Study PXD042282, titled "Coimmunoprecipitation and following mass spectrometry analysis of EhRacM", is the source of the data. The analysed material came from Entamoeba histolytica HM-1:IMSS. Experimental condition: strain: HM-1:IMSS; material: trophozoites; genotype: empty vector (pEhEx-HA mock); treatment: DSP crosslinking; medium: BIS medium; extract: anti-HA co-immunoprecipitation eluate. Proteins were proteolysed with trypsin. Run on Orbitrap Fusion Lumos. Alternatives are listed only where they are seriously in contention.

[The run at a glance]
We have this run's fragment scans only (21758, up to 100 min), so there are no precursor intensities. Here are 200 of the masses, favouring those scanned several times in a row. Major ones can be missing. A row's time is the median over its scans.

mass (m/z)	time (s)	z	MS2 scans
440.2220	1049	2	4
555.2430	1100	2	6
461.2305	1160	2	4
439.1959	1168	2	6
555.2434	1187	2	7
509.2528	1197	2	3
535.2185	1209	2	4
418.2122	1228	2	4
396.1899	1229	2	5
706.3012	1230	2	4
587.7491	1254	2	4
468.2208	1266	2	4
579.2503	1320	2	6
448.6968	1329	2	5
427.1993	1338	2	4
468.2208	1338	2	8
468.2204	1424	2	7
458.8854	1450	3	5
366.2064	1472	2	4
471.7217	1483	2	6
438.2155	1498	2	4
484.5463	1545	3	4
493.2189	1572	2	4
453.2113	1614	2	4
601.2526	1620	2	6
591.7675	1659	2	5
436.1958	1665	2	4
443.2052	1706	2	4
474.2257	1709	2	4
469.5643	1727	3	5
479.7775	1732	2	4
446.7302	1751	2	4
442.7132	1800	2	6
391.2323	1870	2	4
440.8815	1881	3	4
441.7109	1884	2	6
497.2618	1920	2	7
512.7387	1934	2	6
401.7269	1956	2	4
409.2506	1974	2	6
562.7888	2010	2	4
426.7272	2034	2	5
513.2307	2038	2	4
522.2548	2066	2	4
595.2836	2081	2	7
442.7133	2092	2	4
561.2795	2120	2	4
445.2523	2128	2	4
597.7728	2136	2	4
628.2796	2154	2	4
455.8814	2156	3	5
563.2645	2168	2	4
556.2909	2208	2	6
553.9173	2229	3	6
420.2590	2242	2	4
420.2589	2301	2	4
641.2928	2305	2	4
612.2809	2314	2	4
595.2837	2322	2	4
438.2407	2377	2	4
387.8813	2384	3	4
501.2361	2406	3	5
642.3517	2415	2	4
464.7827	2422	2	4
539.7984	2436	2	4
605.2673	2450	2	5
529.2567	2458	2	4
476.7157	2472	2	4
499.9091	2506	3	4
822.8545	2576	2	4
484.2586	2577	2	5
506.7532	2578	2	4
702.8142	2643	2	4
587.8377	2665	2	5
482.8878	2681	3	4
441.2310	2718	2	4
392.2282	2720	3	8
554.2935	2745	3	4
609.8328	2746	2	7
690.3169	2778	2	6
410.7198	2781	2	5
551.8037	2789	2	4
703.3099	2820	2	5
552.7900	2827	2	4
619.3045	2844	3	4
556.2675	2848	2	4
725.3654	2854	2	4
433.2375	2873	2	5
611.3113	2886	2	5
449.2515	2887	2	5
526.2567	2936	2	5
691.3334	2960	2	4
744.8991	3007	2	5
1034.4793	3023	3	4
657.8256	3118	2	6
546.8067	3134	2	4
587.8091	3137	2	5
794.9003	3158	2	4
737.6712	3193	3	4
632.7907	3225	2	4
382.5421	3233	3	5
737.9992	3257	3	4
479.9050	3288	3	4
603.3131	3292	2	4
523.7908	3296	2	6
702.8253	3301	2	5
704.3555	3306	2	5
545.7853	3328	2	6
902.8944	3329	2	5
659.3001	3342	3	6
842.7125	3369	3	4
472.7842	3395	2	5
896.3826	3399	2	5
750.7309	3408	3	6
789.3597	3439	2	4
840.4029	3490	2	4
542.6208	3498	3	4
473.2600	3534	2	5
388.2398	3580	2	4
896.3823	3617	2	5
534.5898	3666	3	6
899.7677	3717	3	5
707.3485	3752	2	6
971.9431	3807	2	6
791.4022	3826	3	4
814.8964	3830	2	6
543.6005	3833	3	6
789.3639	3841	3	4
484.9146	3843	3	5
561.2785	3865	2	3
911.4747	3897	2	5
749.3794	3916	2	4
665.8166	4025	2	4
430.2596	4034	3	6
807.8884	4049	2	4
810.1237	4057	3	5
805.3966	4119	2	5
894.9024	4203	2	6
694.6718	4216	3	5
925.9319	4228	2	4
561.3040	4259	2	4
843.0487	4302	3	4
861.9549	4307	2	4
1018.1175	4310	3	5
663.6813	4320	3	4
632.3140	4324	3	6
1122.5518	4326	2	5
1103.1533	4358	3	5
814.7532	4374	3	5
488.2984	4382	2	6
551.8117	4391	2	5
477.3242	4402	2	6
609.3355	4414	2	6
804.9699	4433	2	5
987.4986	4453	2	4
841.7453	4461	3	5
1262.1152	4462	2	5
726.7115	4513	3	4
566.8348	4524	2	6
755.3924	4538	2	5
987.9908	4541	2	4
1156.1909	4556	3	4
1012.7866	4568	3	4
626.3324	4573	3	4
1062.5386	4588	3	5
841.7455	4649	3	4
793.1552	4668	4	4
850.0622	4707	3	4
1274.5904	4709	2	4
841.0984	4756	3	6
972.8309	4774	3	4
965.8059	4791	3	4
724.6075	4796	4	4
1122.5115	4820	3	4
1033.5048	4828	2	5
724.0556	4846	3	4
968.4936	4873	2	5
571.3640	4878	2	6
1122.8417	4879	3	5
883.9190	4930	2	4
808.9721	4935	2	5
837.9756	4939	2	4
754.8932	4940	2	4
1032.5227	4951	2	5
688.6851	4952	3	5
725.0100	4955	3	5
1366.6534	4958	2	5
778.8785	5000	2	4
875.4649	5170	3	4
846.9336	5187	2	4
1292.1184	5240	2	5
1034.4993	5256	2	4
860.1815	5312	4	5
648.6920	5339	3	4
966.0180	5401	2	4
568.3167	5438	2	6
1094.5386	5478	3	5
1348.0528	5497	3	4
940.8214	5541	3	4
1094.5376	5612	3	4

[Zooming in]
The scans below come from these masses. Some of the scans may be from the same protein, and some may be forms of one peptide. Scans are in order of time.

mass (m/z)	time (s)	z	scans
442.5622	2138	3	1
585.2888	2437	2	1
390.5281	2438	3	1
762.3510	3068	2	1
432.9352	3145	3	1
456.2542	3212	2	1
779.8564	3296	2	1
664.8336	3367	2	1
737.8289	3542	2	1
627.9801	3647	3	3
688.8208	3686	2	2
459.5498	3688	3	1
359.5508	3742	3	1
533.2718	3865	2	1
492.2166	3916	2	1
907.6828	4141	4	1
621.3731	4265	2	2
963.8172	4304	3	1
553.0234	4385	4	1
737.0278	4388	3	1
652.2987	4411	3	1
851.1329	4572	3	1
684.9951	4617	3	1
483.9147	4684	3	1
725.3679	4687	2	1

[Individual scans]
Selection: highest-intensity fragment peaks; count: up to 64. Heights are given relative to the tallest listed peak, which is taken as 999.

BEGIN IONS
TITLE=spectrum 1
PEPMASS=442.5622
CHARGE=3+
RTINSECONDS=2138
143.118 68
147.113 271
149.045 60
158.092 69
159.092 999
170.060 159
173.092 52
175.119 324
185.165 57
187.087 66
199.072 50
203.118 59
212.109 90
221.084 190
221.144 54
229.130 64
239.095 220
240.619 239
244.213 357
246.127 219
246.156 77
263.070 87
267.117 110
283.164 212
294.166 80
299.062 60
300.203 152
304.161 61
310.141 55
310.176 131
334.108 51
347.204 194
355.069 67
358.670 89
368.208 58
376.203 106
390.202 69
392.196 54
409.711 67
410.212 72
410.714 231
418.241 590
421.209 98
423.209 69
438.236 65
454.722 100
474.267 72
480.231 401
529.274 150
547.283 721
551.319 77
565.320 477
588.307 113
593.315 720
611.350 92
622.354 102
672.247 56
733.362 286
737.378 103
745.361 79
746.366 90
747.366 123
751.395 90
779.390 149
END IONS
Call: RHEGLWEATAR
Assignment confidence: 0.99
From: 4-alpha-glucanotransferase (EHI_148560, C4LT26)
Fragment annotation: [(175.119, "y1 +R"), (246.156, "y2 +A"), (347.204, "y3 +T"), (418.241, "y4 +A"), (547.283, "y5 +E"), (733.362, "y6 +W"), (294.166, "b2 +RH"), (423.209, "b3 +E"), (212.109, "b3++"), (480.231, "b4 +G"), (240.619, "b4++"), (593.315, "b5 +L"), (779.390, "b6 +W"), (390.202, "b6++"), (454.722, "b7++ +E"), (158.092, "y1-NH3"), (229.130, "y2-NH3"), (529.274, "y5-H2O"), (358.670, "y6-NH3++"), (565.320, "a5"), (751.395, "a6"), (173.092, "internal AT"), (159.092, "imm. W")]
Probably mixed in: M(ox)DAIQYK (2+), giving y1 147.113, b2 263.070, y2 310.176, b3 334.108, y3 438.236, y4 551.319, y5 622.354, y6 737.378

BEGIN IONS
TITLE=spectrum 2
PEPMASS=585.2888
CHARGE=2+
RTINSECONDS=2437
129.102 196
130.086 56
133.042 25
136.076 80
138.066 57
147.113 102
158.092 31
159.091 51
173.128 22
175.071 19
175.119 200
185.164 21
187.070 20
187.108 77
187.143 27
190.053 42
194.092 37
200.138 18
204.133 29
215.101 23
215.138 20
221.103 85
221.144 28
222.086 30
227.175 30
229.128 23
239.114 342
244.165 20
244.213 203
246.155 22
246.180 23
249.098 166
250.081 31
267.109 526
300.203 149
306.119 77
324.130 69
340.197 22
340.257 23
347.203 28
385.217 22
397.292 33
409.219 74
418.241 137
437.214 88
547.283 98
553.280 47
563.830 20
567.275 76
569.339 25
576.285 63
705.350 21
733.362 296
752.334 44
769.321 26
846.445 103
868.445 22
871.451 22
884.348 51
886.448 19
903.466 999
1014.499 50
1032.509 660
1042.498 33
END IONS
Against scan 1, the neutral mass is about 156.10 Da lighter. Recurring here: scan 1's y1, y2, y3, y4, y5 and y6. Moved by the same mass: that scan's b3 to 267.109 (b2 here), b4 to 324.130 (b3 here), b5 to 437.214 (b4 here).
Call: HEGLWEATAR
Assignment confidence: 0.99
From: 4-alpha-glucanotransferase (EHI_148560, C4LT26)
Fragment annotation: [(175.119, "y1 +R"), (246.155, "y2 +A"), (347.203, "y3 +T"), (418.241, "y4 +A"), (547.283, "y5 +E"), (733.362, "y6 +W"), (846.445, "y7 +L"), (903.466, "y8 +G"), (1032.509, "y9 +E"), (267.109, "b2 +HE"), (324.130, "b3 +G"), (437.214, "b4 +L"), (752.334, "b6 +WE"), (158.092, "y1-NH3"), (229.128, "y2-NH3"), (886.448, "y8-NH3"), (1014.499, "y9-H2O"), (249.098, "b2-H2O"), (306.119, "b3-H2O"), (239.114, "a2"), (409.219, "a4"), (576.285, "p-H2O++"), (187.070, "internal EG"), (159.091, "imm. W")]

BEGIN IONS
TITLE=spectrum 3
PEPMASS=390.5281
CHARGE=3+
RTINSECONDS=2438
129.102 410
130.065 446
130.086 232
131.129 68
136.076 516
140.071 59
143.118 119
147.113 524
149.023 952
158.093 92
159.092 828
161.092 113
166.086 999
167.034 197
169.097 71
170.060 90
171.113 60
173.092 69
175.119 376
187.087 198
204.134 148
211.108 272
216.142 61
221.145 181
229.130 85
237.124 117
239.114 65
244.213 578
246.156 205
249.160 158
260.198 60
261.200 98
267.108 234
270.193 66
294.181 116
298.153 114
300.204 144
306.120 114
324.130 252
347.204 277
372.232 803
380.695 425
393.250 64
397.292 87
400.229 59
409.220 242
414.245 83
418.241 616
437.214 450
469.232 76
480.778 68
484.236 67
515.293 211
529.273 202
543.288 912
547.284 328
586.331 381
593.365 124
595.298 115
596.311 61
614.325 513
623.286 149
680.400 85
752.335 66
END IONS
Same neutral mass as scan 2, in a different charge state and at about the same time. Shared peaks include that scan's b3, b4, b6, y1, y2, y3, y4 and y5.
Call: HEGLWEATAR
Assignment confidence: 0.99
From: 4-alpha-glucanotransferase (EHI_148560, C4LT26)
Fragment annotation: [(175.119, "y1 +R"), (246.156, "y2 +A"), (347.204, "y3 +T"), (418.241, "y4 +A"), (547.284, "y5 +E"), (267.108, "b2 +HE"), (324.130, "b3 +G"), (437.214, "b4 +L"), (752.335, "b6 +WE"), (158.093, "y1-NH3"), (229.130, "y2-NH3"), (400.229, "y4-H2O"), (529.273, "y5-H2O"), (306.120, "b3-H2O"), (239.114, "a2"), (409.220, "a4"), (159.092, "imm. W")]

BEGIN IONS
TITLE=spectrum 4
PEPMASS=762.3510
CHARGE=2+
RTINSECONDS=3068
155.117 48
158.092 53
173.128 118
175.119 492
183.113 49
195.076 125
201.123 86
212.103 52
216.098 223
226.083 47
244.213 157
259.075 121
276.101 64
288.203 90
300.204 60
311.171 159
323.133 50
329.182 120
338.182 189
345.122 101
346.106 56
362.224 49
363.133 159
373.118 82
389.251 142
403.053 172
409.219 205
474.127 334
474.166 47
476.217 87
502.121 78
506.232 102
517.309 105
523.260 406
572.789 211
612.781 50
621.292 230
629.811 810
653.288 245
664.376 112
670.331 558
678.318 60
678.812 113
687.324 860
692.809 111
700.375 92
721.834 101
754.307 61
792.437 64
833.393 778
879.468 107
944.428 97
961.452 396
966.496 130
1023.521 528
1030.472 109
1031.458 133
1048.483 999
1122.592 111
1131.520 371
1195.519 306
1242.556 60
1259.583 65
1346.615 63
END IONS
Call: LSQM(ox)SQYFNAYR
Assignment confidence: 0.99
From: 4-alpha-glucanotransferase (EHI_148560, C4LT26)
Fragment annotation: [(175.119, "y1 +R"), (338.182, "y2 +Y"), (409.219, "y3 +A"), (523.260, "y4 +N"), (670.331, "y5 +F"), (833.393, "y6 +Y"), (961.452, "y7 +Q"), (1048.483, "y8 +S"), (1195.519, "y9 +M(ox)"), (201.123, "b2 +LS"), (329.182, "b3 +Q"), (476.217, "b4 +M(ox)"), (158.092, "y1-NH3"), (506.232, "y4-NH3"), (944.428, "y7-NH3"), (1030.472, "y8-H2O"), (1031.458, "y8-NH3"), (1131.520, "y9-CH4SO"), (1259.583, "y10-CH4SO"), (653.288, "y10-H2O++"), (1346.615, "y11-CH4SO"), (183.113, "b2-H2O"), (311.171, "b3-H2O"), (173.128, "a2"), (216.098, "internal SQ"), (276.101, "internal QM(ox)"), (345.122, "internal SQM(ox)-H2O"), (363.133, "internal SQM(ox)")]

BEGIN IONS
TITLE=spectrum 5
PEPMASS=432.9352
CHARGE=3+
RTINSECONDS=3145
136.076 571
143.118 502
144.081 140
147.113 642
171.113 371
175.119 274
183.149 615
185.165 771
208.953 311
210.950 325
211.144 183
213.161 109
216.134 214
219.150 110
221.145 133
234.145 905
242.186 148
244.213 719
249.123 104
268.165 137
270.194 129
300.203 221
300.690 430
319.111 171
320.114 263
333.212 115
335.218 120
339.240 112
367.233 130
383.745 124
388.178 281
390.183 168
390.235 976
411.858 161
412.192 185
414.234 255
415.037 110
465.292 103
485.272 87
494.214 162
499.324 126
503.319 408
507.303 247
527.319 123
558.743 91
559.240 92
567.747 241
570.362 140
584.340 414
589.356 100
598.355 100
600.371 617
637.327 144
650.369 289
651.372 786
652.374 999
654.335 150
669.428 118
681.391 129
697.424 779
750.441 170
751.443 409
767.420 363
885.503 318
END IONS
Call: VALKGDLPIGVSK
Assignment confidence: 0.99
From: 4-alpha-glucanotransferase (EHI_148560, C4LT26)
Fragment annotation: [(147.113, "y1 +K"), (234.145, "y2 +S"), (333.212, "y3 +V"), (390.235, "y4 +G"), (503.319, "y5 +I"), (600.371, "y6 +P"), (300.690, "y6++"), (885.503, "y9 +GDL"), (507.303, "y10++ +K"), (171.113, "b2 +VA"), (584.340, "b6"), (697.424, "b7 +L"), (216.134, "y2-H2O"), (143.118, "a2"), (669.428, "a7"), (268.165, "internal PIG"), (367.233, "internal PIGV"), (414.234, "internal LKGD")]

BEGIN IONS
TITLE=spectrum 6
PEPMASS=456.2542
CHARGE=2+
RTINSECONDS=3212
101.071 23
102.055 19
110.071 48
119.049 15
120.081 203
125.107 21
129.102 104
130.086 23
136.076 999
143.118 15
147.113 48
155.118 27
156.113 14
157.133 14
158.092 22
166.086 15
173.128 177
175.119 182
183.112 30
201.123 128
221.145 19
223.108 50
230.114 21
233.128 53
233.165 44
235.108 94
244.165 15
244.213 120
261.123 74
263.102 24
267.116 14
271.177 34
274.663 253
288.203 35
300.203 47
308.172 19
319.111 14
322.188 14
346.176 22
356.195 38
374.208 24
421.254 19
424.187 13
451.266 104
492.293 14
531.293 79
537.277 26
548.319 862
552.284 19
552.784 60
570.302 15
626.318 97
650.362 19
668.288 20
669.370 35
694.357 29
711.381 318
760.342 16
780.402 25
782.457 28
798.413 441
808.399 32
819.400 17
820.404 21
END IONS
Call: LSYPYIR
Assignment confidence: 0.99
From: 4-alpha-glucanotransferase (EHI_148560, C4LT26)
Fragment annotation: [(175.119, "y1 +R"), (288.203, "y2 +I"), (451.266, "y3 +Y"), (548.319, "y4 +P"), (274.663, "y4++"), (711.381, "y5 +Y"), (356.195, "y5++"), (798.413, "y6 +S"), (201.123, "b2 +LS"), (158.092, "y1-NH3"), (271.177, "y2-NH3"), (531.293, "y4-NH3"), (694.357, "y5-NH3"), (780.402, "y6-H2O"), (183.112, "b2-H2O"), (346.176, "b3-H2O"), (173.128, "a2"), (233.128, "internal YP-CO"), (261.123, "internal YP"), (374.208, "internal PYI"), (424.187, "internal YPY"), (136.076, "imm. Y")]

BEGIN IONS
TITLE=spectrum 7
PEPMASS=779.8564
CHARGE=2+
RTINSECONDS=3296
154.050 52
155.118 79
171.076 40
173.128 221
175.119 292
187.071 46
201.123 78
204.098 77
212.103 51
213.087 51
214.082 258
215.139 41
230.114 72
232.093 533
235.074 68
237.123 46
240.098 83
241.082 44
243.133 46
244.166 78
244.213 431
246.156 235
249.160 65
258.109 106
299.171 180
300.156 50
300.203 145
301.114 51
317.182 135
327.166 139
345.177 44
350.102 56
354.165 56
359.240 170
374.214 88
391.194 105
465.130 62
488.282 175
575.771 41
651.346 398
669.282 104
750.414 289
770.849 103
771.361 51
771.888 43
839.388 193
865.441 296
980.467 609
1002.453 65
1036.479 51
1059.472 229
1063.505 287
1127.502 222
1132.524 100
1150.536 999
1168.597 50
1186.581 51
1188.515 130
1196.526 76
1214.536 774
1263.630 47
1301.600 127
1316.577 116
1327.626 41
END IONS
Call: QELEGYGIYDTDR
Assignment confidence: 0.99
From: 4-alpha-glucanotransferase (EHI_148560, C4LT26)
Fragment annotation: [(175.119, "y1 +R"), (391.194, "y3 +TD"), (669.282, "y5 +YD"), (839.388, "y7 +GI"), (1002.453, "y8 +Y"), (1059.472, "y9 +G"), (1188.515, "y10 +E"), (1301.600, "y11 +L"), (258.109, "b2 +QE"), (240.098, "b2-H2O"), (241.082, "b2-NH3"), (354.165, "b3-NH3"), (230.114, "a2"), (770.849, "p-H2O++")]

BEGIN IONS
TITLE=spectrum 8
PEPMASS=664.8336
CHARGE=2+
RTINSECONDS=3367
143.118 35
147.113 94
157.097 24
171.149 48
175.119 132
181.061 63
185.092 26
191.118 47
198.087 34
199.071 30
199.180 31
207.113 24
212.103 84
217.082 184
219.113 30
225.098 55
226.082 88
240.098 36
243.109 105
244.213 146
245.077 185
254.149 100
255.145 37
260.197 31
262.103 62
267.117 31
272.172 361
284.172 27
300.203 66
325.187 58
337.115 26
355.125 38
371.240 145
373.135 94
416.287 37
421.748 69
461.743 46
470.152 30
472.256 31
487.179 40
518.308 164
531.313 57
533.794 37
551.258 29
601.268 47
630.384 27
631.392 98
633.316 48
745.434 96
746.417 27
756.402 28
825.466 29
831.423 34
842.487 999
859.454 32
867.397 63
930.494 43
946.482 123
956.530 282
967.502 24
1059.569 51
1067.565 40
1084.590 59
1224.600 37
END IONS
Call: DEQNPNLFVPR
Assignment confidence: 0.99
From: 4-alpha-glucanotransferase (EHI_148560, C4LT26)
Fragment annotation: [(175.119, "y1 +R"), (272.172, "y2 +P"), (371.240, "y3 +V"), (518.308, "y4 +F"), (631.392, "y5 +L"), (745.434, "y6 +N"), (842.487, "y7 +P"), (421.748, "y7++"), (956.530, "y8 +N"), (1084.590, "y9 +Q"), (245.077, "b2 +DE"), (373.135, "b3 +Q"), (487.179, "b4 +N"), (255.145, "y2-NH3"), (825.466, "y7-NH3"), (1067.565, "y9-NH3"), (355.125, "b3-H2O"), (470.152, "b4-NH3"), (217.082, "a2"), (212.103, "internal NP"), (243.109, "internal QN"), (325.187, "internal PNL"), (472.256, "internal PNLF")]

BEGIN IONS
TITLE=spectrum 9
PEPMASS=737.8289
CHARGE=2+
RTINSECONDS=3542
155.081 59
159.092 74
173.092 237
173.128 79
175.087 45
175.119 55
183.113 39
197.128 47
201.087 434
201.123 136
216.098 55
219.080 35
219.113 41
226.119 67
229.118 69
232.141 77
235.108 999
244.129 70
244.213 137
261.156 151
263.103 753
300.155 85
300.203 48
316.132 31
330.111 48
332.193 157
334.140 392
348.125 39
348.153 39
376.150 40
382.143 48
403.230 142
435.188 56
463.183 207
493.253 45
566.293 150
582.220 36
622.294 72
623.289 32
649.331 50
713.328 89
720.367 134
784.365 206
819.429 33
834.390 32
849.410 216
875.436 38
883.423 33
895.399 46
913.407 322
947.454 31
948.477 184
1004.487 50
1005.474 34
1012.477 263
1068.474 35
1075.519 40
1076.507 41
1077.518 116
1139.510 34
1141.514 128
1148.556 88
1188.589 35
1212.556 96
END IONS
Call: DFAEVEAM(ox)YAANK
Assignment confidence: 0.99
From: 4-alpha-glucanotransferase (EHI_148560, C4LT26)
Fragment annotation: [(261.156, "y2 +NK"), (332.193, "y3 +A"), (403.230, "y4 +A"), (566.293, "y5 +Y"), (713.328, "y6 +M(ox)"), (784.365, "y7 +A"), (913.407, "y8 +E"), (1012.477, "y9 +V"), (1141.514, "y10 +E"), (1212.556, "y11 +A"), (263.103, "b2 +DF"), (334.140, "b3 +A"), (463.183, "b4 +E"), (244.129, "y2-NH3"), (649.331, "y6-CH4SO"), (720.367, "y7-CH4SO"), (849.410, "y8-CH4SO"), (895.399, "y8-H2O"), (948.477, "y9-CH4SO"), (1077.518, "y10-CH4SO"), (1148.556, "y11-CH4SO"), (316.132, "b3-H2O"), (235.108, "a2"), (435.188, "a4"), (173.092, "internal AE-CO"), (201.087, "internal AE"), (201.123, "internal EV-CO"), (219.080, "internal AM(ox)"), (219.113, "internal FA"), (229.118, "internal EV"), (300.155, "internal AEV"), (330.111, "internal EAM(ox)-H2O"), (348.125, "internal EAM(ox)"), (348.153, "internal FAE"), (382.143, "internal AM(ox)Y")]

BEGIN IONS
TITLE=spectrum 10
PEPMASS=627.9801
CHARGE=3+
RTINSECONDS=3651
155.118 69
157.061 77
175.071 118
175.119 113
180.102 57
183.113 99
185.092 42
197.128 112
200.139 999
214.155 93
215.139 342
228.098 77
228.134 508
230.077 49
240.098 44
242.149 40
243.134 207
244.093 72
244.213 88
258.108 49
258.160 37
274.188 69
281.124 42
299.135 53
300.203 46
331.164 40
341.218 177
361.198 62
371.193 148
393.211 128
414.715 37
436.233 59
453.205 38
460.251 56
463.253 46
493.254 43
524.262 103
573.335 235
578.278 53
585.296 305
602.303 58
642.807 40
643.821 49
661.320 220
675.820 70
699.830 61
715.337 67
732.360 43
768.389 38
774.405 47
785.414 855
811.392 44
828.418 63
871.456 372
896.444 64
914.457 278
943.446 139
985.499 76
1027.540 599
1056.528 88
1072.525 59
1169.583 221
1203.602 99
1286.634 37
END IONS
Call: LEQINDPSNPIHYWR
Assignment confidence: 0.99
From: 4-alpha-glucanotransferase (EHI_148560, C4LT26)
Fragment annotation: [(175.119, "y1 +R"), (361.198, "y2 +W"), (524.262, "y3 +Y"), (661.320, "y4 +H"), (331.164, "y4++"), (774.405, "y5 +I"), (871.456, "y6 +P"), (436.233, "y6++"), (985.499, "y7 +N"), (493.254, "y7++"), (1072.525, "y8 +S"), (1169.583, "y9 +P"), (585.296, "y9++"), (642.807, "y10++ +D"), (699.830, "y11++ +N"), (243.134, "b2 +LE"), (371.193, "b3 +Q"), (811.392, "y13-H2O++"), (1203.602, "b11-H2O"), (215.139, "a2"), (281.124, "internal PSN-H2O"), (299.135, "internal PSN")]
Probably mixed in: NILEPDIGEVR (2+), giving b2 228.134, y2 274.188, b3 341.218, y4 460.251, y5 573.335, y7 785.414, y8 914.457, y9 1027.540

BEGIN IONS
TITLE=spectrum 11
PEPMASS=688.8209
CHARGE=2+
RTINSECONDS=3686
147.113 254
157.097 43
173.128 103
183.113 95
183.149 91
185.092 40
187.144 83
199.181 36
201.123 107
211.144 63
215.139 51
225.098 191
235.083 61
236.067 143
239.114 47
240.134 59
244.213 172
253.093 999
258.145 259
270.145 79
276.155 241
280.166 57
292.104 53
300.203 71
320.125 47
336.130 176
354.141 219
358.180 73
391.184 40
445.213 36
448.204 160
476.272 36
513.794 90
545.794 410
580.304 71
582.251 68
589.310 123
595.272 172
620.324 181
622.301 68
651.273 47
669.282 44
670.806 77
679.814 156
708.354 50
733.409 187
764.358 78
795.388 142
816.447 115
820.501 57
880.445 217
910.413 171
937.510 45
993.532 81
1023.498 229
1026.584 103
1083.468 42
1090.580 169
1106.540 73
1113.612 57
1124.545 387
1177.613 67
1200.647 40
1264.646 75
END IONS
Call: DHTLDSLFGDEK
Assignment confidence: 0.99
From: 4-alpha-glucanotransferase (EHI_148560, C4LT26)
Fragment annotation: [(147.113, "y1 +K"), (276.155, "y2 +E"), (391.184, "y3 +D"), (448.204, "y4 +G"), (595.272, "y5 +F"), (708.354, "y6 +L"), (795.388, "y7 +S"), (910.413, "y8 +D"), (1023.498, "y9 +L"), (1124.545, "y10 +T"), (253.093, "b2 +DH"), (354.141, "b3 +T"), (582.251, "b5 +LD"), (669.282, "b6 +S"), (258.145, "y2-H2O"), (1106.540, "y10-H2O"), (622.301, "y11-H2O++"), (235.083, "b2-H2O"), (336.130, "b3-H2O"), (651.273, "b6-H2O"), (764.358, "b7-H2O"), (1083.468, "b10-H2O"), (225.098, "a2"), (679.814, "p-H2O++"), (187.144, "internal TL-CO"), (215.139, "internal TL"), (239.114, "internal HT"), (320.125, "internal FGD")]
Probably mixed in: ISSPLM(ox)LGSSIEK (2+), giving b2 201.123, y4 476.272, y6 620.324, y7 733.409, y8 880.445, y9 993.532, y10 1090.580, y11 1177.613, y12 1264.646

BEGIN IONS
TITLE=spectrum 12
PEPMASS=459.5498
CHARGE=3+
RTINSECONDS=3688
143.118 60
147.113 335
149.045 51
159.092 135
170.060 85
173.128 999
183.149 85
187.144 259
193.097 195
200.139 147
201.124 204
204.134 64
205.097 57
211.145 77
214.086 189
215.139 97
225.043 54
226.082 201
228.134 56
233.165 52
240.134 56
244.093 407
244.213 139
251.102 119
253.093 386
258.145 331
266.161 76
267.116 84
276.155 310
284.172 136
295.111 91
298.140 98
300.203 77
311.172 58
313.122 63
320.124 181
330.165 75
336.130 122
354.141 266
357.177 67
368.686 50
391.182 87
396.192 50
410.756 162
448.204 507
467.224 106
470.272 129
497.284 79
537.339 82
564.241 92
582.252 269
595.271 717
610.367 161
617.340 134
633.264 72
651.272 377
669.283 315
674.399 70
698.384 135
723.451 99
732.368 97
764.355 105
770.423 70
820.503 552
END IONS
The same neutral mass as scan 11, at another charge and at about the same time. The peaks in common include scan 11's b3, b5, b6, y1, y2, y3, y4 and y5.
Call: DHTLDSLFGDEK
Assignment confidence: 0.99
From: 4-alpha-glucanotransferase (EHI_148560, C4LT26)
Fragment annotation: [(147.113, "y1 +K"), (276.155, "y2 +E"), (391.182, "y3 +D"), (448.204, "y4 +G"), (595.271, "y5 +F"), (298.140, "y5++"), (253.093, "b2 +DH"), (354.141, "b3 +T"), (467.224, "b4 +L"), (582.252, "b5 +D"), (669.283, "b6 +S"), (258.145, "y2-H2O"), (336.130, "b3-H2O"), (564.241, "b5-H2O"), (651.272, "b6-H2O"), (764.355, "b7-H2O"), (320.124, "internal FGD"), (330.165, "internal TLD")]

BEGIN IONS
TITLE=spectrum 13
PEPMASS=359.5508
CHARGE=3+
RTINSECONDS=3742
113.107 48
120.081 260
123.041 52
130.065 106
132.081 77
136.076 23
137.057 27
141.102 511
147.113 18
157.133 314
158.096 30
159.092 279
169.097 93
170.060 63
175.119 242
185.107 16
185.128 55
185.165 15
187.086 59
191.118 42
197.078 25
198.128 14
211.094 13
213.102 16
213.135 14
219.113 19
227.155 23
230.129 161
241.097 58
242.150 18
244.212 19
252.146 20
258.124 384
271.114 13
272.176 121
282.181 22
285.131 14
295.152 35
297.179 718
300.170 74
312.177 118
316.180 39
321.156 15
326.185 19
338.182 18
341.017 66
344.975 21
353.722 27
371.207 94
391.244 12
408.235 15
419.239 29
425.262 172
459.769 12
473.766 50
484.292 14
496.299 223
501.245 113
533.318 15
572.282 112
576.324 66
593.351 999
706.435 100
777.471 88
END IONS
Call: IWAIPAIHR
Assignment confidence: 0.99
From: 4-alpha-glucanotransferase (EHI_148560, C4LT26)
Fragment annotation: [(175.119, "y1 +R"), (312.177, "y2 +H"), (425.262, "y3 +I"), (213.135, "y3++"), (496.299, "y4 +A"), (593.351, "y5 +P"), (297.179, "y5++"), (706.435, "y6 +I"), (353.722, "y6++"), (777.471, "y7 +A"), (300.170, "b2 +IW"), (371.207, "b3 +A"), (484.292, "b4 +I"), (295.152, "y2-NH3"), (408.235, "y3-NH3"), (576.324, "y5-NH3"), (473.766, "y8-NH3++"), (272.176, "a2"), (141.102, "internal PA-CO"), (157.133, "internal AI-CO"), (169.097, "internal PA"), (185.128, "internal AI"), (230.129, "internal WA-CO"), (258.124, "internal WA"), (282.181, "internal AIP"), (419.239, "internal PAIH"), (159.092, "imm. W")]

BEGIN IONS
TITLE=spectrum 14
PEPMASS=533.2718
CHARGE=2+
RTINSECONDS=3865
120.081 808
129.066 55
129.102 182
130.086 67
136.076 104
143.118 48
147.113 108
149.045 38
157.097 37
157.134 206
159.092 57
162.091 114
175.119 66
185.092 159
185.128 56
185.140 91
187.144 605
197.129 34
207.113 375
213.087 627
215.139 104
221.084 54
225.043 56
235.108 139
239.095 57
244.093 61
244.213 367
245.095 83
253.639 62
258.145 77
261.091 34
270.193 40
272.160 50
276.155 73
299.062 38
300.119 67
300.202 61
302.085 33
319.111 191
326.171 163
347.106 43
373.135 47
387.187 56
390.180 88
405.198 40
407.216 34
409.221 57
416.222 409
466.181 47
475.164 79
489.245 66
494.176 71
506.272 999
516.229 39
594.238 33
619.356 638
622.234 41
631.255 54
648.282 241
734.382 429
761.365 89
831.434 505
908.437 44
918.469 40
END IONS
Call: FSPDLPFSR
Assignment confidence: 0.99
From: 4-alpha-glucanotransferase (EHI_148560, C4LT26)
Fragment annotation: [(175.119, "y1 +R"), (409.221, "y3 +FS"), (506.272, "y4 +P"), (253.639, "y4++"), (619.356, "y5 +L"), (734.382, "y6 +D"), (831.434, "y7 +P"), (416.222, "y7++"), (918.469, "y8 +S"), (235.108, "b2 +FS"), (489.245, "y4-NH3"), (407.216, "y7-H2O++"), (207.113, "a2"), (157.097, "internal SP-CO"), (185.092, "internal SP"), (213.087, "internal PD"), (300.119, "internal SPD"), (326.171, "internal PDL"), (120.081, "imm. F")]

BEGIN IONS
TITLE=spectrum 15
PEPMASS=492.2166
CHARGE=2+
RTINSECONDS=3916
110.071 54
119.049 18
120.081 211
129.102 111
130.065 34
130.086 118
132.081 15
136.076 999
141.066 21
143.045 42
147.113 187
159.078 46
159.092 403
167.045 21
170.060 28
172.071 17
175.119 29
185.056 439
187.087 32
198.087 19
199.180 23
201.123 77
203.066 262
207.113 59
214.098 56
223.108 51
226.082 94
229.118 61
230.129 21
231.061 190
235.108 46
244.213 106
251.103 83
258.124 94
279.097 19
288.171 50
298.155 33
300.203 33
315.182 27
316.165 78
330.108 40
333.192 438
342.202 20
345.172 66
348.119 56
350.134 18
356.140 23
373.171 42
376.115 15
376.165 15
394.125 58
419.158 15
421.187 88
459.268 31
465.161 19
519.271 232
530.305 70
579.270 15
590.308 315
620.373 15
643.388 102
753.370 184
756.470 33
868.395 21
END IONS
Call: DDYAWWK
Assignment confidence: 0.99
From: 4-alpha-glucanotransferase (EHI_148560, C4LT26)
Fragment annotation: [(147.113, "y1 +K"), (333.192, "y2 +W"), (519.271, "y3 +W"), (590.308, "y4 +A"), (753.370, "y5 +Y"), (868.395, "y6 +D"), (231.061, "b2 +DD"), (394.125, "b3 +Y"), (465.161, "b4 +A"), (129.102, "y1-H2O"), (130.086, "y1-NH3"), (315.182, "y2-H2O"), (316.165, "y2-NH3"), (376.115, "b3-H2O"), (203.066, "a2"), (207.113, "internal YA-CO"), (230.129, "internal AW-CO"), (235.108, "internal YA"), (251.103, "internal DY-CO"), (258.124, "internal AW"), (279.097, "internal DY"), (350.134, "internal DYA"), (421.187, "internal YAW"), (136.076, "imm. Y"), (159.092, "imm. W")]

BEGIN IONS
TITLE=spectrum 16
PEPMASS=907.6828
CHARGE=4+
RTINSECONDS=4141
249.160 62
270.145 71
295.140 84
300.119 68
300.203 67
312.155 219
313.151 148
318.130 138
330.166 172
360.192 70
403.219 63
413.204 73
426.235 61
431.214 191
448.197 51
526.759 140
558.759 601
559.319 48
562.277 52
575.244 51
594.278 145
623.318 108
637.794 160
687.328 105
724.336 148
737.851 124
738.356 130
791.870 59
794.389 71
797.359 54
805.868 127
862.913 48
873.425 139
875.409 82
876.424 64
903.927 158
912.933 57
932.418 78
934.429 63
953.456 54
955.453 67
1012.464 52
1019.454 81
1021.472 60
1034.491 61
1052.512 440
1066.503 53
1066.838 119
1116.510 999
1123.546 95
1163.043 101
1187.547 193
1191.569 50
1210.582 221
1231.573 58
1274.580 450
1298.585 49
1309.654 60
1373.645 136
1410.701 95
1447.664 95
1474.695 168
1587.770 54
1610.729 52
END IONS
Call: LTDTPNTLFYHPADYQYLTVSAPSGHDM(ox)STIR
Assignment confidence: 0.99
From: 4-alpha-glucanotransferase (EHI_148560, C4LT26)
Fragment annotation: [(623.318, "y5"), (875.409, "y7 +HD"), (932.418, "y8 +G"), (1019.454, "y9 +S"), (1116.510, "y10 +P"), (558.759, "y10++"), (1187.547, "y11 +A"), (594.278, "y11++"), (1274.580, "y12 +S"), (637.794, "y12++"), (1373.645, "y13 +V"), (687.328, "y13++"), (1474.695, "y14 +T"), (737.851, "y14++"), (1587.770, "y15 +L"), (794.389, "y15++"), (1163.043, "y21++"), (1231.573, "y22++ +H"), (1066.503, "y28+++"), (330.166, "b3 +LTD"), (431.214, "b4 +T"), (559.319, "y5-CH4SO"), (955.453, "y9-CH4SO"), (1052.512, "y10-CH4SO"), (526.759, "y10-CH4SO++"), (1123.546, "y11-CH4SO"), (562.277, "y11-CH4SO++"), (1210.582, "y12-CH4SO"), (1309.654, "y13-CH4SO"), (1410.701, "y14-CH4SO"), (312.155, "b3-H2O"), (413.204, "b4-H2O"), (1012.464, "b17-NH3++"), (403.219, "a4"), (295.140, "internal TPN-H2O"), (300.119, "internal TDT-H2O"), (313.151, "internal TPN"), (318.130, "internal TDT"), (426.235, "internal PNTL"), (448.197, "internal FYH"), (575.244, "internal PADYQ"), (738.356, "y14++ isotope"), (1066.838, "y28+++ isotope")]

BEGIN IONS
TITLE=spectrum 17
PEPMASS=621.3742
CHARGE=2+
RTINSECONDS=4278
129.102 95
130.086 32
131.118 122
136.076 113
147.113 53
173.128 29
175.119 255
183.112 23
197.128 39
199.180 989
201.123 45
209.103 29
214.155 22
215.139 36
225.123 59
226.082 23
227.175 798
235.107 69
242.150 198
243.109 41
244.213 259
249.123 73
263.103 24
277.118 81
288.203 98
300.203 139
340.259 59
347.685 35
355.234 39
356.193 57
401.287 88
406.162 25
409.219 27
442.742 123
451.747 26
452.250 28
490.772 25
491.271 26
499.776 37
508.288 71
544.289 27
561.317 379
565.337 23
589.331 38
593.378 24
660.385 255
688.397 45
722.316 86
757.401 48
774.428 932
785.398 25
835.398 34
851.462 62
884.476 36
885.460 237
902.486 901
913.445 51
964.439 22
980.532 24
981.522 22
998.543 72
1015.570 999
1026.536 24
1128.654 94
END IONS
Call: LLLQNVC(cam)LIR
Assignment confidence: 0.99
From: 4-alpha-glucanotransferase (EHI_148560, C4LT26)
Fragment annotation: [(175.119, "y1 +R"), (288.203, "y2 +I"), (401.287, "y3 +L"), (561.317, "y4 +C(cam)"), (660.385, "y5 +V"), (774.428, "y6 +N"), (902.486, "y7 +Q"), (451.747, "y7++"), (1015.570, "y8 +L"), (508.288, "y8++"), (1128.654, "y9 +L"), (227.175, "b2 +LL"), (340.259, "b3 +L"), (544.289, "y4-NH3"), (757.401, "y6-NH3"), (885.460, "y7-NH3"), (998.543, "y8-NH3"), (499.776, "y8-NH3++"), (565.337, "b5-NH3"), (199.180, "a2"), (214.155, "internal LQ-CO"), (242.150, "internal LQ"), (243.109, "internal QN"), (355.234, "internal LLQ"), (356.193, "internal LQN"), (452.250, "y7++ isotope")]

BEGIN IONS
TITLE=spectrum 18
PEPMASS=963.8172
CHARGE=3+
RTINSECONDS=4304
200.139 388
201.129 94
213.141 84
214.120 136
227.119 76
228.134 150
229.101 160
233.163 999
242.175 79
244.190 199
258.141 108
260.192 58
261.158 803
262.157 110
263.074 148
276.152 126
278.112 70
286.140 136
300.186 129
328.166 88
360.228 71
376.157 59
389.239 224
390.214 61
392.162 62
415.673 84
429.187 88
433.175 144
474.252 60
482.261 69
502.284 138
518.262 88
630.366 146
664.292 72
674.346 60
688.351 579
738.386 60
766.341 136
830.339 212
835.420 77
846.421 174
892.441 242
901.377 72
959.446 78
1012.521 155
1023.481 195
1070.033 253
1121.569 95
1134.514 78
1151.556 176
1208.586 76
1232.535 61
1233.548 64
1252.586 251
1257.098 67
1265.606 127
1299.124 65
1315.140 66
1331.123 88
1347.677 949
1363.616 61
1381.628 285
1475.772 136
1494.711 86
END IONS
Call: FLVNNYN(deam)GTYNLKPEFQSEGAILEK
Assignment confidence: 0.85
From: 4-alpha-glucanotransferase (EHI_148560, C4LT26)
Fragment annotation: [(276.152, "y2 +EK"), (389.239, "y3 +L"), (1121.569, "y10"), (1347.677, "y12 +PE"), (674.346, "y12++"), (1475.772, "y13 +K"), (738.386, "y13++"), (1012.521, "y18++"), (1070.033, "y19++ +N(deam)"), (1151.556, "y20++ +Y"), (1208.586, "y21++ +N"), (1265.606, "y22++ +N"), (1315.140, "y23++ +V"), (261.158, "b2 +FL"), (360.228, "b3 +V"), (258.141, "y2-H2O"), (1257.098, "y22-NH3++"), (1299.124, "b23-NH3++"), (233.163, "a2"), (200.139, "internal NL-CO"), (214.120, "internal VN"), (228.134, "internal NL"), (278.112, "internal NY")]

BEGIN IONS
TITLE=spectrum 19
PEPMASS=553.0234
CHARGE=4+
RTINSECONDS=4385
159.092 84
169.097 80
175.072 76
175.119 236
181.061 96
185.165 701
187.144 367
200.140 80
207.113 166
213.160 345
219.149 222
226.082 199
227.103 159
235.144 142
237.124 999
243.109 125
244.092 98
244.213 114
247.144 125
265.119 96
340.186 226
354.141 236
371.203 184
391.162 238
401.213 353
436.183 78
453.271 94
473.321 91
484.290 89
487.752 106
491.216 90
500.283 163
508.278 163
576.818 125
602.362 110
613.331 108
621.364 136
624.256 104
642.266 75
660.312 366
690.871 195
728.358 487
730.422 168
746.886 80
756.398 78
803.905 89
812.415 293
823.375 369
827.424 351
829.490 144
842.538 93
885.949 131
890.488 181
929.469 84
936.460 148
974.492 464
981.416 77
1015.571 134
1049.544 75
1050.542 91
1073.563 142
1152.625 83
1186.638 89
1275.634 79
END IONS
Call: TYSSFNELDHWVQEGLKR
Assignment confidence: 0.99
From: 4-alpha-glucanotransferase (EHI_148560, C4LT26)
Fragment annotation: [(175.119, "y1 +R"), (473.321, "y4 +GLK"), (602.362, "y5 +E"), (730.422, "y6 +Q"), (829.490, "y7 +V"), (1015.571, "y8 +W"), (1152.625, "y9 +H"), (576.818, "y9++"), (690.871, "y11++ +LD"), (812.415, "y13++ +NE"), (885.949, "y14++ +F"), (929.469, "y15++ +S"), (265.119, "b2 +TY"), (200.140, "y3-NH3++"), (746.886, "y12-NH3++"), (803.905, "y13-NH3++"), (237.124, "a2"), (391.162, "internal FNE"), (436.183, "internal SSFN"), (159.092, "imm. W")]
Probably mixed in: ENQVLVFVDELHSK (3+), giving b2 244.092, y3 371.203, y4 484.290, y5 613.331, y6 728.358, y7 827.424, y8 974.492, y9 1073.563

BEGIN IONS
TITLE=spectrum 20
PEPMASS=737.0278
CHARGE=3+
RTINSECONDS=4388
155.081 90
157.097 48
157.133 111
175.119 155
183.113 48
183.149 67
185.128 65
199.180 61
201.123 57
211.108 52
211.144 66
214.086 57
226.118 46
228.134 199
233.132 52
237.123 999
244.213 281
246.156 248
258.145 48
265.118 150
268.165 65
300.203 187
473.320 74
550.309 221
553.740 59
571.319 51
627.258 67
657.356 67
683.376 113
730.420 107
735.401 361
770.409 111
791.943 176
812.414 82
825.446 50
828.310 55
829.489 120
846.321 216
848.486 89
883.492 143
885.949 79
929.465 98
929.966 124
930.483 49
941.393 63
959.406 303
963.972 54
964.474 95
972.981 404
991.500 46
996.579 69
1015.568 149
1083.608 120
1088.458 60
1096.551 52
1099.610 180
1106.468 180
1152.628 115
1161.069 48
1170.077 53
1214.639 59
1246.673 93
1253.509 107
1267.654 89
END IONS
Same neutral mass as scan 19, at another charge and at about the same time. Recurring here: scan 19's y4, y6, y7, y8, y9, y13++, y14++ and y15++.
Call: TYSSFNELDHWVQEGLKR
Assignment confidence: 0.99
From: 4-alpha-glucanotransferase (EHI_148560, C4LT26)
Fragment annotation: [(175.119, "y1 +R"), (473.320, "y4 +GLK"), (730.420, "y6 +QE"), (829.489, "y7 +V"), (1015.568, "y8 +W"), (1152.628, "y9 +H"), (1267.654, "y10 +D"), (812.414, "y13++ +NEL"), (885.949, "y14++ +F"), (929.465, "y15++ +S"), (972.981, "y16++ +S"), (265.118, "b2 +TY"), (963.972, "y16-H2O++"), (964.474, "y16-NH3++"), (237.123, "a2"), (929.966, "y15++ isotope")]

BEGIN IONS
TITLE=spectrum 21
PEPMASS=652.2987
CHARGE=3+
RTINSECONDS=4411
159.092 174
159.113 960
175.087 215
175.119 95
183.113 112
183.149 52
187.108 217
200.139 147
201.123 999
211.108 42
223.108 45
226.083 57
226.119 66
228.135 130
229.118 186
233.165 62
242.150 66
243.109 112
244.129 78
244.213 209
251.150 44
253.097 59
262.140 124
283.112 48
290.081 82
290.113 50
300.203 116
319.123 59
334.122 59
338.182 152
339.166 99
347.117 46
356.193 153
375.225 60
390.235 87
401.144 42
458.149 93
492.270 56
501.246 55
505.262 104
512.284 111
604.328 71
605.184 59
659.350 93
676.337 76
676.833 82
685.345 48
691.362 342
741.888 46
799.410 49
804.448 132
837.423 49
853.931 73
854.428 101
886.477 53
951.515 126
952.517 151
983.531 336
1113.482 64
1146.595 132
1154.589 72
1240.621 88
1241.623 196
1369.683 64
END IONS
Call: SVEC(cam)WM(ox)YPNLFHLDK
Assignment confidence: 0.99
From: 4-alpha-glucanotransferase (EHI_148560, C4LT26)
Fragment annotation: [(262.140, "y2 +DK"), (375.225, "y3 +L"), (512.284, "y4 +H"), (659.350, "y5 +F"), (886.477, "y7 +NL"), (983.531, "y8 +P"), (492.270, "y8++"), (1146.595, "y9 +Y"), (187.108, "b2 +SV"), (244.129, "y2-H2O"), (159.113, "a2"), (159.092, "imm. W")]

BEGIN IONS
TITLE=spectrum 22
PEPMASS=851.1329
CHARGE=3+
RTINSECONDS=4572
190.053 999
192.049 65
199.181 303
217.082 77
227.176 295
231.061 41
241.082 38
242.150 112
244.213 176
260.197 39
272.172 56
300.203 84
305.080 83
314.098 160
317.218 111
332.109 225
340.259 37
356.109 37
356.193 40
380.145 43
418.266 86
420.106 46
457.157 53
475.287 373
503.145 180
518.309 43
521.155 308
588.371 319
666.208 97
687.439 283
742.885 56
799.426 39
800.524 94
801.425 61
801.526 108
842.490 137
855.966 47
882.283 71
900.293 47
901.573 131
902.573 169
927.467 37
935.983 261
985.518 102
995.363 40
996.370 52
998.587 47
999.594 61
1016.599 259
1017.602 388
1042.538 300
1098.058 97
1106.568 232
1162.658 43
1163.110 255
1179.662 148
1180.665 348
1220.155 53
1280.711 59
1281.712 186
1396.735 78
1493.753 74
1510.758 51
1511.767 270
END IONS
Against scan 8, the neutral mass is about 1222.72 Da heavier. The peaks in common include scan 8's y2, y4 and y7.
Call: LLLQNVC(cam)LIRDEQNPNLFVPR
Assignment confidence: 0.99
From: 4-alpha-glucanotransferase (EHI_148560, C4LT26)
Fragment annotation: [(272.172, "y2 +PR"), (518.309, "y4 +FV"), (842.490, "y7 +PNL"), (742.885, "y12++"), (799.426, "y13++ +I"), (855.966, "y14++ +L"), (935.983, "y15++ +C(cam)"), (985.518, "y16++ +V"), (1042.538, "y17++ +N"), (1106.568, "y18++ +Q"), (1163.110, "y19++ +L"), (227.176, "b2 +LL"), (340.259, "b3 +L"), (927.467, "y15-NH3++"), (1098.058, "y18-NH3++"), (199.181, "a2"), (356.193, "internal LQN")]

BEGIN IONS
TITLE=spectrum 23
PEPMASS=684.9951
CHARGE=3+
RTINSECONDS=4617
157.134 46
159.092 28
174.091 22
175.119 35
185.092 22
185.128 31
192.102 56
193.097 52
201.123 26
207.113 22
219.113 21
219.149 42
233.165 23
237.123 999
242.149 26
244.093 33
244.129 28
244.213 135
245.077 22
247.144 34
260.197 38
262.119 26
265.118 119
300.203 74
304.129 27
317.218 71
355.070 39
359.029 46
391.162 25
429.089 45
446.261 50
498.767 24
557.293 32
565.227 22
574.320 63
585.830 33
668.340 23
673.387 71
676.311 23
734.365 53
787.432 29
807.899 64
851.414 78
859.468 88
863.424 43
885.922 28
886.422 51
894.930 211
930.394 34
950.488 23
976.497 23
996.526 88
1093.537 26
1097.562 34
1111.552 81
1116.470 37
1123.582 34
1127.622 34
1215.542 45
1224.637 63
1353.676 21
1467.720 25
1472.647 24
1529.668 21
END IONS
Relative to scan 20, the neutral mass is about 156.10 Da lighter. Shared peaks include scan 20's b2. Shifted by that mass: that scan's y4 to 317.218 (y3 here), y6 to 574.320 (y5 here), y7 to 673.387 (y6 here), y8 to 859.468 (y7 here), y9 to 996.526 (y8 here).
Call: TYSSFNELDHWVQEGLK
Assignment confidence: 0.99
From: 4-alpha-glucanotransferase (EHI_148560, C4LT26)
Fragment annotation: [(260.197, "y2 +LK"), (317.218, "y3 +G"), (446.261, "y4 +E"), (574.320, "y5 +Q"), (673.387, "y6 +V"), (859.468, "y7 +W"), (996.526, "y8 +H"), (498.767, "y8++"), (1111.552, "y9 +D"), (1224.637, "y10 +L"), (1353.676, "y11 +E"), (1467.720, "y12 +N"), (734.365, "y12++"), (807.899, "y13++ +F"), (851.414, "y14++ +S"), (894.930, "y15++ +S"), (265.118, "b2 +TY"), (557.293, "y5-NH3"), (1093.537, "y9-H2O"), (668.340, "y11-H2O++"), (885.922, "y15-H2O++"), (886.422, "y15-NH3++"), (237.123, "a2"), (244.093, "internal NE"), (262.119, "internal FN"), (391.162, "internal FNE"), (159.092, "imm. W")]

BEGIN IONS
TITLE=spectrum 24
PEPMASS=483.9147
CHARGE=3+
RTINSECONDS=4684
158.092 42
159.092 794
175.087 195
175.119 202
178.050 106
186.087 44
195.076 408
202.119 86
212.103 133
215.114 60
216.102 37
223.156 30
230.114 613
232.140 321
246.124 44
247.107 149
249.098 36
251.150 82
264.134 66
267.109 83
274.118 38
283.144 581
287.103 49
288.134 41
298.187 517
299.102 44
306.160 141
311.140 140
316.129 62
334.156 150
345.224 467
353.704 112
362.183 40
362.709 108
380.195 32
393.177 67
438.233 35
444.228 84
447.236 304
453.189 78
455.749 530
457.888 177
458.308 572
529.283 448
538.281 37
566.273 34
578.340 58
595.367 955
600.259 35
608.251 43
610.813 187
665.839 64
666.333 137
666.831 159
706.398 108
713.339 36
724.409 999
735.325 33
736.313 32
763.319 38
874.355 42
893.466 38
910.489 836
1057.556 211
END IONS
Call: TQYFWEHLLGR
Assignment confidence: 0.99
From: 4-alpha-glucanotransferase (EHI_148560, C4LT26)
Fragment annotation: [(175.119, "y1 +R"), (232.140, "y2 +G"), (345.224, "y3 +L"), (458.308, "y4 +L"), (595.367, "y5 +H"), (298.187, "y5++"), (724.409, "y6 +E"), (362.709, "y6++"), (910.489, "y7 +W"), (455.749, "y7++"), (1057.556, "y8 +F"), (529.283, "y8++"), (610.813, "y9++ +Y"), (230.114, "b2 +TQ"), (393.177, "b3 +Y"), (158.092, "y1-NH3"), (215.114, "y2-NH3"), (578.340, "y5-NH3"), (706.398, "y6-H2O"), (353.704, "y6-H2O++"), (893.466, "y7-NH3"), (447.236, "y7-NH3++"), (665.839, "y10-H2O++"), (666.333, "y10-NH3++"), (212.103, "b2-H2O"), (202.119, "a2"), (223.156, "internal HL-CO"), (249.098, "internal EH-H2O"), (251.150, "internal HL"), (267.109, "internal EH"), (283.144, "internal YF-CO"), (288.134, "internal WE-CO"), (306.160, "internal FW-CO"), (311.140, "internal YF"), (316.129, "internal WE"), (334.156, "internal FW"), (362.183, "internal EHL-H2O"), (380.195, "internal EHL"), (453.189, "internal WEH"), (566.273, "internal WEHL"), (600.259, "internal FWEH"), (159.092, "imm. W"), (666.831, "y10-NH3++ isotope")]

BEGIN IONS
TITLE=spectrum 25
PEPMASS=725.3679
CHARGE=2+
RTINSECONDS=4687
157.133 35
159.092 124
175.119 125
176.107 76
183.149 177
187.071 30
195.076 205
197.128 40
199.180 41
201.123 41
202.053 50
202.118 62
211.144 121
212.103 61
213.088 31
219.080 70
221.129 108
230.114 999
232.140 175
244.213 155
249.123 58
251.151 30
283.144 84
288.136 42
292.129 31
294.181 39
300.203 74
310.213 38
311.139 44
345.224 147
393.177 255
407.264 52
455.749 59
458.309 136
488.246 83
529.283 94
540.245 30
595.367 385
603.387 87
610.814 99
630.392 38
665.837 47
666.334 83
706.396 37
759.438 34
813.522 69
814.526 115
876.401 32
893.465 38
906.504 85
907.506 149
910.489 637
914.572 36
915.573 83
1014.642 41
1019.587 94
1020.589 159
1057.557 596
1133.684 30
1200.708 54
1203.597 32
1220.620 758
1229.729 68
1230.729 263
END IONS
The same neutral mass as scan 24, at another charge and at about the same time. The peaks in common include scan 24's y3, y4, y5, y7, y7++, y8, y8++ and y9++.
Call: TQYFWEHLLGR
Assignment confidence: 0.99
From: 4-alpha-glucanotransferase (EHI_148560, C4LT26)
Fragment annotation: [(175.119, "y1 +R"), (232.140, "y2 +G"), (345.224, "y3 +L"), (458.309, "y4 +L"), (595.367, "y5 +H"), (910.489, "y7 +WE"), (455.749, "y7++"), (1057.557, "y8 +F"), (529.283, "y8++"), (1220.620, "y9 +Y"), (610.814, "y9++"), (230.114, "b2 +TQ"), (393.177, "b3 +Y"), (540.245, "b4 +F"), (706.396, "y6-H2O"), (893.465, "y7-NH3"), (1203.597, "y9-NH3"), (665.837, "y10-H2O++"), (666.334, "y10-NH3++"), (212.103, "b2-H2O"), (213.088, "b2-NH3"), (202.118, "a2"), (251.151, "internal HL"), (283.144, "internal YF-CO"), (292.129, "internal QY"), (311.139, "internal YF"), (159.092, "imm. W")]

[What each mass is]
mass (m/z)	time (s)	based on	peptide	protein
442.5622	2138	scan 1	RHEGLWEATAR	4-alpha-glucanotransferase (C4LT26)
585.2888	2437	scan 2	HEGLWEATAR	4-alpha-glucanotransferase (C4LT26)
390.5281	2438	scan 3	HEGLWEATAR	4-alpha-glucanotransferase (C4LT26)
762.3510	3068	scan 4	LSQM(ox)SQYFNAYR	4-alpha-glucanotransferase (C4LT26)
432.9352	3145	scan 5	VALKGDLPIGVSK	4-alpha-glucanotransferase (C4LT26)
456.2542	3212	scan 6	LSYPYIR	4-alpha-glucanotransferase (C4LT26)
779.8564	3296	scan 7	QELEGYGIYDTDR	4-alpha-glucanotransferase (C4LT26)
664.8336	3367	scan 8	DEQNPNLFVPR	4-alpha-glucanotransferase (C4LT26)
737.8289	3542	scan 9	DFAEVEAM(ox)YAANK	4-alpha-glucanotransferase (C4LT26)
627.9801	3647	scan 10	LEQINDPSNPIHYWR	4-alpha-glucanotransferase (C4LT26)
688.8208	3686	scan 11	DHTLDSLFGDEK	4-alpha-glucanotransferase (C4LT26)
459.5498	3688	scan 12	DHTLDSLFGDEK	4-alpha-glucanotransferase (C4LT26)
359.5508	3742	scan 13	IWAIPAIHR	4-alpha-glucanotransferase (C4LT26)
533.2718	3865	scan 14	FSPDLPFSR	4-alpha-glucanotransferase (C4LT26)
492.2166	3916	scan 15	DDYAWWK	4-alpha-glucanotransferase (C4LT26)
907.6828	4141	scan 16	LTDTPNTLFYHPADYQYLTVSAPSGHDM(ox)STIR	4-alpha-glucanotransferase (C4LT26)
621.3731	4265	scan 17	LLLQNVC(cam)LIR	4-alpha-glucanotransferase (C4LT26)
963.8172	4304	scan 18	FLVNNYN(deam)GTYNLKPEFQSEGAILEK	4-alpha-glucanotransferase (C4LT26)
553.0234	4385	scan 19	TYSSFNELDHWVQEGLKR	4-alpha-glucanotransferase (C4LT26)
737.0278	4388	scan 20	TYSSFNELDHWVQEGLKR	4-alpha-glucanotransferase (C4LT26)
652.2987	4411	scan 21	SVEC(cam)WM(ox)YPNLFHLDK	4-alpha-glucanotransferase (C4LT26)
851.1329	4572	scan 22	LLLQNVC(cam)LIRDEQNPNLFVPR	4-alpha-glucanotransferase (C4LT26)
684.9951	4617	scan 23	TYSSFNELDHWVQEGLK	4-alpha-glucanotransferase (C4LT26)
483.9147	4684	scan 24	TQYFWEHLLGR	4-alpha-glucanotransferase (C4LT26)
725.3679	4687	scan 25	TQYFWEHLLGR	4-alpha-glucanotransferase (C4LT26)

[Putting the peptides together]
- Scans 1, 2, 3, 4, 5, 6, 7, 8, 9, 10, 11, 12, 13, 14, 15, 16, 17, 18, 19, 20, 21, 22, 23, 24 and 25: 21 peptides of 4-alpha-glucanotransferase (EHI_148560, C4LT26). These scans cover residues 411-423, 452-464, 466-480, 510-516, 519-530, 540-548, 555-595, 602-626, 646-666, 672-689, 698-708, 751-782, 792-802 and 852-866 of its 898 residues.